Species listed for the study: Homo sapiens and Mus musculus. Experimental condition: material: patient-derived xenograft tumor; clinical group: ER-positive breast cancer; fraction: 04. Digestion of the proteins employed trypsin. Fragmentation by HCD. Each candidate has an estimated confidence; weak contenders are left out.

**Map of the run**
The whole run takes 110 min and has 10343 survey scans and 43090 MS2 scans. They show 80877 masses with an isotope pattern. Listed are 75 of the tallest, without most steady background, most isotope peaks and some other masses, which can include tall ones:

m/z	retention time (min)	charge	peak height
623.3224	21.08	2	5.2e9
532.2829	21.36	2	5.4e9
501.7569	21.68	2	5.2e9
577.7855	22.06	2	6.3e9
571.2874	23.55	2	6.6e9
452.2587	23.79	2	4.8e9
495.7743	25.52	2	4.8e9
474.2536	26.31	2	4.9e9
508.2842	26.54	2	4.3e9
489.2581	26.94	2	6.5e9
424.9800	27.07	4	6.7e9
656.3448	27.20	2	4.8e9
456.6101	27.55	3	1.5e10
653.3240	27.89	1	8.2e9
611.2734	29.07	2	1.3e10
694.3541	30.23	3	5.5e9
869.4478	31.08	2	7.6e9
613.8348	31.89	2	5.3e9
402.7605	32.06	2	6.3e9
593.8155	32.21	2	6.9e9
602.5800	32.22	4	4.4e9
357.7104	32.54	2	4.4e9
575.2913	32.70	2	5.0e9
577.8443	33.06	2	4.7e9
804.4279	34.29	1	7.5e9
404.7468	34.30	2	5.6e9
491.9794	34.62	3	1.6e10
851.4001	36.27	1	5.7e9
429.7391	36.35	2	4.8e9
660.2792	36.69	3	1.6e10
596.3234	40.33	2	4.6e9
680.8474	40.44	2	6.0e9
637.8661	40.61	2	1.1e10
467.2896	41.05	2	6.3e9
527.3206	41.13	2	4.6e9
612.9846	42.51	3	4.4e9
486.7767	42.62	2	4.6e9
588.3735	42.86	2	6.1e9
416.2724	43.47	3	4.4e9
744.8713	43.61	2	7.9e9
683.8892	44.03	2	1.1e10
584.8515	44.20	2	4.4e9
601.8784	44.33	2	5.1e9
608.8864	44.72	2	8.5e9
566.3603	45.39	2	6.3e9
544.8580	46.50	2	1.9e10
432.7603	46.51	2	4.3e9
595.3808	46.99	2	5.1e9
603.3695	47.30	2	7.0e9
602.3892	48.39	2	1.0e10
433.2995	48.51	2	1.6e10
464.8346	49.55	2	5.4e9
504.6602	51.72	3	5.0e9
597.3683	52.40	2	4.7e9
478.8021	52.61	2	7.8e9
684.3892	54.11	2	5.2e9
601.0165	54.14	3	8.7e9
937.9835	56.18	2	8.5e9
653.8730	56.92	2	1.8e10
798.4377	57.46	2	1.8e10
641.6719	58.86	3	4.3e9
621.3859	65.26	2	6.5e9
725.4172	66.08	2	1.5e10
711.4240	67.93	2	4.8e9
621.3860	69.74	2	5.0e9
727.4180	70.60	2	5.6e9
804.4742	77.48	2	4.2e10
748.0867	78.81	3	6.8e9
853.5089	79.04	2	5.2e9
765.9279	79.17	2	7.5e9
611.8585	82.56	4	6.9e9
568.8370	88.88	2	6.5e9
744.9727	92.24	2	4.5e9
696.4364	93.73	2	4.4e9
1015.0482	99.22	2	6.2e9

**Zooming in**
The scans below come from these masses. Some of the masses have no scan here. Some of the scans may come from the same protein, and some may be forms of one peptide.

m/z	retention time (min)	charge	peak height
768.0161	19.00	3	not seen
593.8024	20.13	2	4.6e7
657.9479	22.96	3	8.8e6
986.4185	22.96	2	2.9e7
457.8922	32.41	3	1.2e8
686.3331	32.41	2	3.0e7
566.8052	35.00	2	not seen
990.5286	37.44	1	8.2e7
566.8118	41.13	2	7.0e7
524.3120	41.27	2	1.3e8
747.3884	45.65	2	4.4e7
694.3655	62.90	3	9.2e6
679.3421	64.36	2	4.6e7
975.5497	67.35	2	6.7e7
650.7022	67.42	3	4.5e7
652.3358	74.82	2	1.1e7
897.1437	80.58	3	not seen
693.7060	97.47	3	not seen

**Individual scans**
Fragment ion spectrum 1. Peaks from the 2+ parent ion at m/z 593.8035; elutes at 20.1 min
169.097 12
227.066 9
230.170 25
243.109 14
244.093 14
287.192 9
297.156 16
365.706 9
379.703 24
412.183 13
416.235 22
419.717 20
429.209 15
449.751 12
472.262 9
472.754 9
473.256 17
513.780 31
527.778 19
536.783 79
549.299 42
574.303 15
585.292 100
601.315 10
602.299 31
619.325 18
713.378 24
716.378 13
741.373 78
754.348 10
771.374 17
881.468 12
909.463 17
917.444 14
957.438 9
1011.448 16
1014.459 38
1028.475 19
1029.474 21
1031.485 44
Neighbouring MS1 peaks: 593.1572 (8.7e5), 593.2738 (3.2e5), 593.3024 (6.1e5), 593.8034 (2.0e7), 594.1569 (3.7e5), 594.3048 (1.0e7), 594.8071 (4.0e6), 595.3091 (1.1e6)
Best hit: (tmt)-GEGERPAQN
Chance of being right: 99%
Source protein: Heterogeneous nuclear ribonucleoprotein M (HNRNPM, P52272, Homo sapiens)
Peak annotations: [(429.209, "y(4)"), (771.374, "y(7)"), (287.192, "b(1)"), (416.235, "b(2)"), (473.256, "b(3)"), (602.299, "b(4)"), (379.703, "b(5)++"), (527.778, "b(8)++"), (243.109, "y(2)-H2O"), (244.093, "y(2)-NH3"), (412.183, "y(4)-NH3"), (754.348, "y(7)-NH3"), (741.373, "b(5)-NH3"), (419.717, "b(6)-NH3++"), (909.463, "b(7)-NH3"), (574.303, "a(4)"), (585.292, "prec-NH3++"), (169.097, "internal PA"), (297.156, "internal PAQ"), (230.170, "whole tag")]

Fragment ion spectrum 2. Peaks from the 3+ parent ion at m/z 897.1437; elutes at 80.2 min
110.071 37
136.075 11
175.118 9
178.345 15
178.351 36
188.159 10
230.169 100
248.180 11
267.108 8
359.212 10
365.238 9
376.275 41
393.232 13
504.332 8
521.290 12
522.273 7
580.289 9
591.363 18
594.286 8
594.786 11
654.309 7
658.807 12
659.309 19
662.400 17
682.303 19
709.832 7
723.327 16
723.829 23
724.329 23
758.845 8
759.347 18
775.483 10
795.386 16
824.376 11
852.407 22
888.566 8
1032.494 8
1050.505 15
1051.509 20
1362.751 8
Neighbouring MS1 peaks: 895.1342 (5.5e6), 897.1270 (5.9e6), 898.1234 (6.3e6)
Best hit: (tmt)-EYC(cam)LGPTHEEAITALIASQK(tmt)
Chance of being right: 99%
Source protein: Probable proline--tRNA ligase, mitochondrial (PARS2, Q7L3T8, Homo sapiens)
Peak annotations: [(376.275, "y(1)"), (504.332, "y(2)"), (591.363, "y(3)"), (662.400, "y(4)"), (775.483, "y(5)"), (888.566, "y(6)"), (359.212, "b(1)"), (522.273, "b(2)"), (682.303, "b(3)"), (795.386, "b(4)"), (852.407, "b(5)"), (1050.505, "b(7)"), (594.286, "b(8)++"), (658.807, "b(9)++"), (723.327, "b(10)++"), (758.845, "b(11)++"), (1032.494, "b(7)-H2O"), (654.309, "a(3)"), (267.108, "internal HE"), (110.071, "H immonium"), (136.075, "Y immonium"), (230.169, "whole tag"), (594.786, "b(8)++ 13C"), (659.309, "b(9)++ 13C"), (723.829, "b(10)++ 13C"), (724.329, "b(10)++ 13C2")]

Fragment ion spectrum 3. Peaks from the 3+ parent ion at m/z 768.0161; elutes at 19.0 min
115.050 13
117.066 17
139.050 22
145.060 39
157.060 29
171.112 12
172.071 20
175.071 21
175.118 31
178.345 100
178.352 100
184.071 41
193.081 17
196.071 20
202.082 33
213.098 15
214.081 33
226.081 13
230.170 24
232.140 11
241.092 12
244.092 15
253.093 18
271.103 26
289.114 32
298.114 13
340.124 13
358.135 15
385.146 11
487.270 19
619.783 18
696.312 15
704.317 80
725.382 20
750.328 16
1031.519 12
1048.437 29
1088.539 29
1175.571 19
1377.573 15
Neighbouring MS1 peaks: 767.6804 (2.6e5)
Best hit: no reliable match

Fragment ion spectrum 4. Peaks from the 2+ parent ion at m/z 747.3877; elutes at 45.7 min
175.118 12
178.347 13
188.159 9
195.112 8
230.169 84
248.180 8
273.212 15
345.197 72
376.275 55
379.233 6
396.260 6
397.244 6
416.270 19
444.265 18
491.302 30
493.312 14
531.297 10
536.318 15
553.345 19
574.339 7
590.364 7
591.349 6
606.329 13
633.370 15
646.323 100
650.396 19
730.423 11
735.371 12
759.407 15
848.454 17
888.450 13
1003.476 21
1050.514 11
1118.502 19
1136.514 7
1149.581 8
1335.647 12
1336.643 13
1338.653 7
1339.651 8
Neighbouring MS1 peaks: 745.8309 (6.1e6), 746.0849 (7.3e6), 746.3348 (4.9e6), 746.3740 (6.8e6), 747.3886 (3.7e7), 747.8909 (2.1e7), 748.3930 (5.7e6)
Best hit: (tmt)-DVSDIEDDK(tmt)
Chance of being right: 99%
Source protein: Hexokinase-2 (Hk2, O08528, Mus musculus)
Peak annotations: [(376.275, "y(1)"), (491.302, "y(2)"), (606.329, "y(3)"), (735.371, "y(4)"), (848.454, "y(5)"), (1050.514, "y(7)"), (1149.581, "y(8)"), (345.197, "b(1)"), (444.265, "b(2)"), (531.297, "b(3)"), (646.323, "b(4)"), (759.407, "b(5)"), (888.450, "b(6)"), (1003.476, "b(7)"), (1118.502, "b(8)"), (416.270, "a(2)"), (230.169, "whole tag")]

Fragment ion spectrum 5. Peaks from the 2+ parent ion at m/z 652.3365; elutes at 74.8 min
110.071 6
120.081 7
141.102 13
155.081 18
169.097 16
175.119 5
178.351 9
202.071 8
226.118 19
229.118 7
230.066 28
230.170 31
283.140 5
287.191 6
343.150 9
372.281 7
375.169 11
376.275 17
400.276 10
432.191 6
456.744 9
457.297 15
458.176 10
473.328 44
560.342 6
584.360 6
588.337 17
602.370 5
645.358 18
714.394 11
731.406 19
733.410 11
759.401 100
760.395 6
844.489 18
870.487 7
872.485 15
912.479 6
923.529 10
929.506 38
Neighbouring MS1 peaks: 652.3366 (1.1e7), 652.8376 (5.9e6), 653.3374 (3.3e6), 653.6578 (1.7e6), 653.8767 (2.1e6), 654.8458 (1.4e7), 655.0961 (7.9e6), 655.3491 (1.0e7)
Best hit: (tmt)-GIGMGNIGPAGM
Chance of being right: 50%
Other possibilities: (tmt)-GIGMGNLGPAGM (confidence 50%)
Source protein: Heterogeneous nuclear ribonucleoprotein M (HNRNPM, P52272, Homo sapiens)
Peak annotations for the leading candidate: [(375.169, "y(4)"), (432.191, "y(5)"), (287.191, "b(1)"), (400.276, "b(2)"), (457.297, "b(3)"), (588.337, "b(4)"), (645.358, "b(5)"), (759.401, "b(6)"), (872.485, "b(7)"), (929.506, "b(8)"), (912.479, "b(8)-NH3"), (372.281, "a(2)"), (560.342, "a(4)"), (731.406, "a(6)"), (844.489, "a(7)"), (141.102, "internal PA-CO"), (155.081, "internal GP"), (169.097, "internal PA"), (226.118, "internal GPA"), (283.140, "internal GPAG"), (230.170, "whole tag")]

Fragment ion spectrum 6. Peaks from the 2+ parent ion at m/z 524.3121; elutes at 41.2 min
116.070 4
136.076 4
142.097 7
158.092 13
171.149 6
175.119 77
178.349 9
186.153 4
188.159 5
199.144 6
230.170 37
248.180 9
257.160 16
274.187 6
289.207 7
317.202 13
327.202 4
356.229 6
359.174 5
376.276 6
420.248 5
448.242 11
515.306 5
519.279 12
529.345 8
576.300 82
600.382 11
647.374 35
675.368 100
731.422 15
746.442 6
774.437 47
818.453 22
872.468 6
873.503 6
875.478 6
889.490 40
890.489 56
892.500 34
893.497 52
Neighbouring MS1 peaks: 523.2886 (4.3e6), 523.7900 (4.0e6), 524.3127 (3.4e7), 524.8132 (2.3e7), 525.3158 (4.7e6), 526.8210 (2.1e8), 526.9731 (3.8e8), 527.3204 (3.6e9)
Best hit: (tmt)-SMAGVVVR
Chance of being right: 99%
Source protein: Heterogeneous nuclear ribonucleoprotein M (HNRNPM, P52272, Homo sapiens)
Peak annotations: [(175.119, "y(1)"), (274.187, "y(2)"), (529.345, "y(5)"), (600.382, "y(6)"), (731.422, "y(7)"), (317.202, "b(1)"), (448.242, "b(2)"), (519.279, "b(3)"), (576.300, "b(4)"), (675.368, "b(5)"), (774.437, "b(6)"), (873.503, "b(7)"), (158.092, "y(1)-NH3"), (257.160, "y(2)-NH3"), (356.229, "y(3)-NH3"), (289.207, "a(1)"), (420.248, "a(2)"), (647.374, "a(5)"), (746.442, "a(6)"), (515.306, "prec-H2O++"), (171.149, "internal VV-CO"), (199.144, "internal VV"), (327.202, "internal AGVV"), (359.174, "internal MAGV"), (230.170, "whole tag")]

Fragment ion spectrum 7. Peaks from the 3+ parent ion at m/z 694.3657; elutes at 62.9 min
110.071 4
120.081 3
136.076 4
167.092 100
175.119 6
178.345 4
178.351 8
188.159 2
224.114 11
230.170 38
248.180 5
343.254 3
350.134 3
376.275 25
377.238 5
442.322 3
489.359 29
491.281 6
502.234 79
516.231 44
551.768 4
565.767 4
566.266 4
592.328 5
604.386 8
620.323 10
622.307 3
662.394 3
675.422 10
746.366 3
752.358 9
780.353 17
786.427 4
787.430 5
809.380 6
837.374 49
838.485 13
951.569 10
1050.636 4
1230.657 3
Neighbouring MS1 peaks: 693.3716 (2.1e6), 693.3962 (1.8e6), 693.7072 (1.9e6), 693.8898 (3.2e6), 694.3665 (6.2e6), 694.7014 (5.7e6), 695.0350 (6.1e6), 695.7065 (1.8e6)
Best hit: (tmt)-FNEC(cam)GH(cam)VLYADIK(tmt)
Chance of being right: 90%
Source protein: Heterogeneous nuclear ribonucleoprotein M (HNRNPM, P52272, Homo sapiens)
Peak annotations: [(376.275, "y(1)"), (489.359, "y(2)"), (604.386, "y(3)"), (675.422, "y(4)"), (838.485, "y(5)"), (951.569, "y(6)"), (1050.636, "y(7)"), (377.238, "b(1)"), (491.281, "b(2)"), (620.323, "b(3)"), (780.353, "b(4)"), (837.374, "b(5)"), (516.231, "b(6)++"), (565.767, "b(7)++"), (622.307, "b(8)++"), (592.328, "a(3)"), (752.358, "a(4)"), (809.380, "a(5)"), (350.134, "internal YAD"), (110.071, "H immonium"), (120.081, "F immonium"), (136.076, "Y immonium"), (230.170, "whole tag"), (566.266, "b(7)++ 13C")]

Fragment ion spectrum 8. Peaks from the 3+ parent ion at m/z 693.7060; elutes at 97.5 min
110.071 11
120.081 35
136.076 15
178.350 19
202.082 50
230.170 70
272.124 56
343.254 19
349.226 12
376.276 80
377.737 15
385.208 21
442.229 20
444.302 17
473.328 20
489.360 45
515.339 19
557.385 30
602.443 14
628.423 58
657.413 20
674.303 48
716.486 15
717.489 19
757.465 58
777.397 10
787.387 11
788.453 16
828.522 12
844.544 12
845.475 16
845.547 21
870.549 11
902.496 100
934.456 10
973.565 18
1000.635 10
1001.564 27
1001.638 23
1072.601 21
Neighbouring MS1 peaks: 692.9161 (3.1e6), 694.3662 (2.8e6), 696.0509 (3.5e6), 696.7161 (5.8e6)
Best hit: (tmt)-VSVLELSSTFLPQC(cam)NR
Chance of being right: 90%
Source protein: Glycerol-3-phosphate acyltransferase 1, mitochondrial (GPAM, Q9HCL2, Homo sapiens)
Peak annotations: [(674.303, "y(5)"), (787.387, "y(6)"), (934.456, "y(7)"), (515.339, "b(3)"), (628.423, "b(4)"), (757.465, "b(5)"), (870.549, "b(6)"), (120.081, "F immonium"), (230.170, "whole tag")]

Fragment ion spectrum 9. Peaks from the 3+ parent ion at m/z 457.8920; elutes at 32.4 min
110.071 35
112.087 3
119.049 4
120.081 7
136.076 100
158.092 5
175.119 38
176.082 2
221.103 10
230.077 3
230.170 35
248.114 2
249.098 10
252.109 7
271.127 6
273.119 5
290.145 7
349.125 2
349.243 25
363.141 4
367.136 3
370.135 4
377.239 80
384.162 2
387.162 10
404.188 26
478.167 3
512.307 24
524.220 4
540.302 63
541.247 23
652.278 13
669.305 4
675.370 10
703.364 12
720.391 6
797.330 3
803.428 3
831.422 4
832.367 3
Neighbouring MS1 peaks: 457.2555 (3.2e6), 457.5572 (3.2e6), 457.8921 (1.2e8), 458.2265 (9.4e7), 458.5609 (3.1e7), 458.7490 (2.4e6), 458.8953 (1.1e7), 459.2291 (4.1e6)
Best hit: (tmt)-FYYQHNDR
Chance of being right: 99%
Source protein: Bis(5'-adenosyl)-triphosphatase ENPP4 (ENPP4, Q9Y6X5, Homo sapiens)
Peak annotations: [(175.119, "y(1)"), (290.145, "y(2)"), (404.188, "y(3)"), (541.247, "y(4)"), (271.127, "y(4)++"), (669.305, "y(5)"), (832.367, "y(6)"), (377.239, "b(1)"), (540.302, "b(2)"), (703.364, "b(3)"), (831.422, "b(4)"), (158.092, "y(1)-NH3"), (273.119, "y(2)-NH3"), (387.162, "y(3)-NH3"), (524.220, "y(4)-NH3"), (652.278, "y(5)-NH3"), (349.243, "a(1)"), (512.307, "a(2)"), (675.370, "a(3)"), (803.428, "a(4)"), (230.077, "internal ND"), (252.109, "internal HN"), (367.136, "internal HND"), (110.071, "H immonium"), (112.087, "R-NH3 immonium"), (120.081, "F immonium"), (136.076, "Y immonium"), (230.170, "whole tag")]

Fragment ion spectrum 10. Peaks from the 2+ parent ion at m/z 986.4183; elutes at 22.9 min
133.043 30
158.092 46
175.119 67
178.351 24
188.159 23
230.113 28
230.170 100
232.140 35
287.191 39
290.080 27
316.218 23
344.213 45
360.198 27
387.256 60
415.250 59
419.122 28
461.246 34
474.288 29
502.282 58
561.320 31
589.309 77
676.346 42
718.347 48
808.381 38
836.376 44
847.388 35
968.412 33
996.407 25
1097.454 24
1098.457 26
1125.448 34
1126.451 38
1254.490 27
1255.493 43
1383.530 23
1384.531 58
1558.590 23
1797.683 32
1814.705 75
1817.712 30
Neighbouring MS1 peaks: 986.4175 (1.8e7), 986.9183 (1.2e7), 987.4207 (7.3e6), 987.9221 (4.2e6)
Best hit: (tmt)-GGASSSC(cam)C(cam)EEEQTQGR
Chance of being right: 99%
Source protein: 18S rRNA aminocarboxypropyltransferase (TSR3, Q9UJK0, Homo sapiens)
Peak annotations: [(175.119, "y(1)"), (232.140, "y(2)"), (360.198, "y(3)"), (461.246, "y(4)"), (718.347, "y(6)"), (847.388, "y(7)"), (287.191, "b(1)"), (344.213, "b(2)"), (415.250, "b(3)"), (502.282, "b(4)"), (589.309, "b(5)"), (676.346, "b(6)"), (836.376, "b(7)"), (996.407, "b(8)"), (1125.448, "b(9)"), (1254.490, "b(10)"), (1383.530, "b(11)"), (158.092, "y(1)-NH3"), (316.218, "a(2)"), (387.256, "a(3)"), (474.288, "a(4)"), (561.320, "a(5)"), (808.381, "a(7)"), (968.412, "a(8)"), (1097.454, "a(9)"), (230.113, "internal QT"), (290.080, "internal C(cam)E"), (419.122, "internal C(cam)EE"), (133.043, "C(cam) immonium"), (230.170, "whole tag"), (1098.457, "a(9) 13C"), (1126.451, "b(9) 13C")]

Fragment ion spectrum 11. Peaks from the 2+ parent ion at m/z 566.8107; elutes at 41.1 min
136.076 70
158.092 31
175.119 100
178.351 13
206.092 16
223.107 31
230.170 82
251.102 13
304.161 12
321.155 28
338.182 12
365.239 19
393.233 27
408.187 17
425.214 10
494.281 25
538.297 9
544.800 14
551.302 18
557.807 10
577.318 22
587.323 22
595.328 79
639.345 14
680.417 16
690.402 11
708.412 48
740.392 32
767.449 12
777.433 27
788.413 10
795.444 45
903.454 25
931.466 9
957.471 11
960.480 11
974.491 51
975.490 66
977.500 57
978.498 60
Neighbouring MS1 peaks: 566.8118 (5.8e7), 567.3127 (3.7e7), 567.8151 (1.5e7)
Best hit: (tmt)-YTTLSYR
Chance of being right: 99%
Source protein: BMP-2-inducible protein kinase (Bmp2k, Q91Z96, Mus musculus) (or a close relative)
Peak annotations: [(175.119, "y(1)"), (338.182, "y(2)"), (425.214, "y(3)"), (538.297, "y(4)"), (639.345, "y(5)"), (740.392, "y(6)"), (393.233, "b(1)"), (494.281, "b(2)"), (595.328, "b(3)"), (708.412, "b(4)"), (795.444, "b(5)"), (158.092, "y(1)-NH3"), (321.155, "y(2)-NH3"), (408.187, "y(3)-NH3"), (577.318, "b(3)-H2O"), (690.402, "b(4)-H2O"), (777.433, "b(5)-H2O"), (365.239, "a(1)"), (680.417, "a(4)"), (767.449, "a(5)"), (557.807, "prec-H2O++"), (223.107, "internal SY-CO"), (251.102, "internal SY"), (136.076, "Y immonium"), (230.170, "whole tag")]

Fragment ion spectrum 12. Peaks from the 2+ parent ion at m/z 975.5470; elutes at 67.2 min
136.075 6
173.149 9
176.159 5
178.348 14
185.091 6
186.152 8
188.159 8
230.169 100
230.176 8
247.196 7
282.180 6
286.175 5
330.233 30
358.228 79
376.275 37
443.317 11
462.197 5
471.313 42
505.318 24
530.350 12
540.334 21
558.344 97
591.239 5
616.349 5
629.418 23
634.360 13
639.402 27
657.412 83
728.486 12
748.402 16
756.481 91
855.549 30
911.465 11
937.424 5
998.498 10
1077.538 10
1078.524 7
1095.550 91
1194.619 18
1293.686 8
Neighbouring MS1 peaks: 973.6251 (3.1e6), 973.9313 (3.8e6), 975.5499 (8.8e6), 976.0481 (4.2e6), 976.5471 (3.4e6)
Best hit: (tmt)-QLSVVVPSYNEEK(tmt)
Chance of being right: 99%
Source protein: Dolichyl-phosphate beta-glucosyltransferase (ALG5, Q9Y673, Homo sapiens)
Peak annotations: [(376.275, "y(1)"), (505.318, "y(2)"), (634.360, "y(3)"), (748.402, "y(4)"), (911.465, "y(5)"), (998.498, "y(6)"), (1095.550, "y(7)"), (1194.619, "y(8)"), (1293.686, "y(9)"), (358.228, "b(1)"), (471.313, "b(2)"), (558.344, "b(3)"), (657.412, "b(4)"), (756.481, "b(5)"), (855.549, "b(6)"), (616.349, "y(3)-H2O"), (1077.538, "y(7)-H2O"), (1078.524, "y(7)-NH3"), (540.334, "b(3)-H2O"), (639.402, "b(4)-H2O"), (330.233, "a(1)"), (443.317, "a(2)"), (530.350, "a(3)"), (629.418, "a(4)"), (728.486, "a(5)"), (185.091, "internal PS"), (286.175, "internal SVV"), (462.197, "internal PSYN"), (591.239, "internal PSYNE"), (136.075, "Y immonium"), (230.169, "whole tag")]

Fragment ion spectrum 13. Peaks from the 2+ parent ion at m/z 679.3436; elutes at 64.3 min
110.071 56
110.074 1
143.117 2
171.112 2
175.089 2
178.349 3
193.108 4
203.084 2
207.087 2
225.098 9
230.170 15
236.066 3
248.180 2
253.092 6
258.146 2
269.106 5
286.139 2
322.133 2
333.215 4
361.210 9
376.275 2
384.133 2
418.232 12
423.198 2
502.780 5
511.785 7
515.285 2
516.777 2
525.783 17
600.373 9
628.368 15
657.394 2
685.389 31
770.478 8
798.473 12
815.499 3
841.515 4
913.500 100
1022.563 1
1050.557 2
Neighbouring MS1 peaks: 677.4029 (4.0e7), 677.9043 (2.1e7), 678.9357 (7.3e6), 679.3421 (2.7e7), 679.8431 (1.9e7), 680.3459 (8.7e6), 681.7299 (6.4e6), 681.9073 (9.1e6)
Best hit: (tmt)-MGPLGLDHMAS
Chance of being right: 99%
Source protein: Heterogeneous nuclear ribonucleoprotein M (HNRNPM, P52272, Homo sapiens)
Peak annotations: [(361.210, "b(1)"), (418.232, "b(2)"), (515.285, "b(3)"), (628.368, "b(4)"), (685.389, "b(5)"), (798.473, "b(6)"), (913.500, "b(7)"), (1050.557, "b(8)"), (525.783, "b(8)++"), (516.777, "b(8)-H2O++"), (333.215, "a(1)"), (600.373, "a(4)"), (657.394, "a(5)"), (770.478, "a(6)"), (1022.563, "a(8)"), (143.117, "internal LG-CO"), (171.112, "internal LG"), (175.089, "internal MA-CO"), (203.084, "internal MA"), (225.098, "internal DH-CO"), (253.092, "internal DH"), (269.106, "internal HM"), (286.139, "internal GLD"), (384.133, "internal DHM"), (423.198, "internal GLDH"), (110.071, "H immonium"), (230.170, "whole tag")]

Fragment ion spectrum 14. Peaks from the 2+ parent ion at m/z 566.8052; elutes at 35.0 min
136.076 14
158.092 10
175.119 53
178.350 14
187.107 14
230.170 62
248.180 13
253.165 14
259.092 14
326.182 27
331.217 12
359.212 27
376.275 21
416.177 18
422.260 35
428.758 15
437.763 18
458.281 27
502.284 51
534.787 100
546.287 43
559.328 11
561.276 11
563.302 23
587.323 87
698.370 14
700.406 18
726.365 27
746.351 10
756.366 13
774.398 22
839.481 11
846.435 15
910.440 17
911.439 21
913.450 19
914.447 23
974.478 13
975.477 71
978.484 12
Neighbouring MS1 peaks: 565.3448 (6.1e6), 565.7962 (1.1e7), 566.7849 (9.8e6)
Best hit: (tmt)-EVEIREE
Chance of being right: 95%
Source protein: Mannosyl-oligosaccharide 1,2-alpha-mannosidase IA (MAN1A1, P33908, Homo sapiens)
Peak annotations: [(546.287, "y(4)"), (774.398, "y(6)"), (359.212, "b(1)"), (458.281, "b(2)"), (587.323, "b(3)"), (700.406, "b(4)"), (428.758, "b(5)++"), (259.092, "y(2)-H2O"), (416.177, "y(3)-NH3"), (839.481, "b(5)-NH3"), (331.217, "a(1)"), (559.328, "a(3)"), (230.170, "whole tag")]

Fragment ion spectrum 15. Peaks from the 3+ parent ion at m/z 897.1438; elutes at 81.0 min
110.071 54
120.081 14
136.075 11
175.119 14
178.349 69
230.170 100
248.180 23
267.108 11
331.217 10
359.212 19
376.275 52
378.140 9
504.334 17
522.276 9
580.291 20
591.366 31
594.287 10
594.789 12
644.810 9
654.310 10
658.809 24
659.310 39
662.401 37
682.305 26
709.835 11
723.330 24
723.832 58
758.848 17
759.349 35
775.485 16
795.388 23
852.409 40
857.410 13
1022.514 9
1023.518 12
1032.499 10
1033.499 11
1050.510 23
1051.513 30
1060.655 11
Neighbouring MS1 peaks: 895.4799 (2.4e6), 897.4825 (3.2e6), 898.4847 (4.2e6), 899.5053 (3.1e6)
Same precursor as scan 2. Recurring here: that scan's b(9)++, b(10)++, b(11)++, y(1), y(2), y(3), y(4) and y(5).
Best hit: (tmt)-EYC(cam)LGPTHEEAITALIASQK(tmt)
Chance of being right: 99%
Source protein: Probable proline--tRNA ligase, mitochondrial (PARS2, Q7L3T8, Homo sapiens)
Peak annotations: [(376.275, "y(1)"), (504.334, "y(2)"), (591.366, "y(3)"), (662.401, "y(4)"), (775.485, "y(5)"), (1060.655, "y(8)"), (359.212, "b(1)"), (522.276, "b(2)"), (682.305, "b(3)"), (795.388, "b(4)"), (852.409, "b(5)"), (1050.510, "b(7)"), (594.287, "b(8)++"), (658.809, "b(9)++"), (723.330, "b(10)++"), (758.848, "b(11)++"), (1032.499, "b(7)-H2O"), (331.217, "a(1)"), (654.310, "a(3)"), (1022.514, "a(7)"), (267.108, "internal HE"), (110.071, "H immonium"), (136.075, "Y immonium"), (230.170, "whole tag"), (594.789, "b(8)++ 13C"), (1023.518, "a(7) 13C"), (1033.499, "b(7)-H2O 13C"), (1051.513, "b(7) 13C")]

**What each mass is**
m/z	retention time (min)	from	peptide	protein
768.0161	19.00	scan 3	no label	-
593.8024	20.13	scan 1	(tmt)-GEGERPAQN	HNRNPM
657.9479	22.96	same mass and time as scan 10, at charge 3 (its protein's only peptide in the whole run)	(tmt)-GGASSSC(cam)C(cam)EEEQTQGR	TSR3 (rests on one peptide)
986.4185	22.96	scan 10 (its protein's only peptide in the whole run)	(tmt)-GGASSSC(cam)C(cam)EEEQTQGR	TSR3 (rests on one peptide)
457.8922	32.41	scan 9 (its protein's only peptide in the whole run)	(tmt)-FYYQHNDR	ENPP4 (rests on one peptide)
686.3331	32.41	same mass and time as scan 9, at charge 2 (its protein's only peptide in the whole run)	(tmt)-FYYQHNDR	ENPP4 (rests on one peptide)
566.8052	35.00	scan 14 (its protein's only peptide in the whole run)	(tmt)-EVEIREE	MAN1A1 (rests on one peptide)
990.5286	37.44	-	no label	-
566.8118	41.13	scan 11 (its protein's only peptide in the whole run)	(tmt)-YTTLSYR	Bmp2k (or a close relative) (rests on one peptide)
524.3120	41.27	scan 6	(tmt)-SMAGVVVR	HNRNPM
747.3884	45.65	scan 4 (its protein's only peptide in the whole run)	(tmt)-DVSDIEDDK(tmt)	Hk2 (rests on one peptide)
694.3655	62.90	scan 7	(tmt)-FNEC(cam)GH(cam)VLYADIK(tmt)	HNRNPM
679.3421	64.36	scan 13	(tmt)-MGPLGLDHMAS	HNRNPM
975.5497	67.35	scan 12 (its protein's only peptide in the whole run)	(tmt)-QLSVVVPSYNEEK(tmt)	ALG5 (rests on one peptide)
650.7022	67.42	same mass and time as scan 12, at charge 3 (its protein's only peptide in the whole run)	(tmt)-QLSVVVPSYNEEK(tmt)	ALG5 (rests on one peptide)
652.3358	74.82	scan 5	(tmt)-GIGMGNIGPAGM (I or L uncertain)	HNRNPM
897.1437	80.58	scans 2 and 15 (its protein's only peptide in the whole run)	(tmt)-EYC(cam)LGPTHEEAITALIASQK(tmt)	PARS2 (rests on one peptide)
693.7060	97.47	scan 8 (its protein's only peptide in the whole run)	(tmt)-VSVLELSSTFLPQC(cam)NR	GPAM (rests on one peptide)

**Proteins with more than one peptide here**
- Scans 1, 5, 6, 7 and 13: 5 peptides of Heterogeneous nuclear ribonucleoprotein M (HNRNPM, P52272, Homo sapiens). These scans cover residues 38-46, 225-232, 323-334, 457-467 and 673-685 of its 730 residues.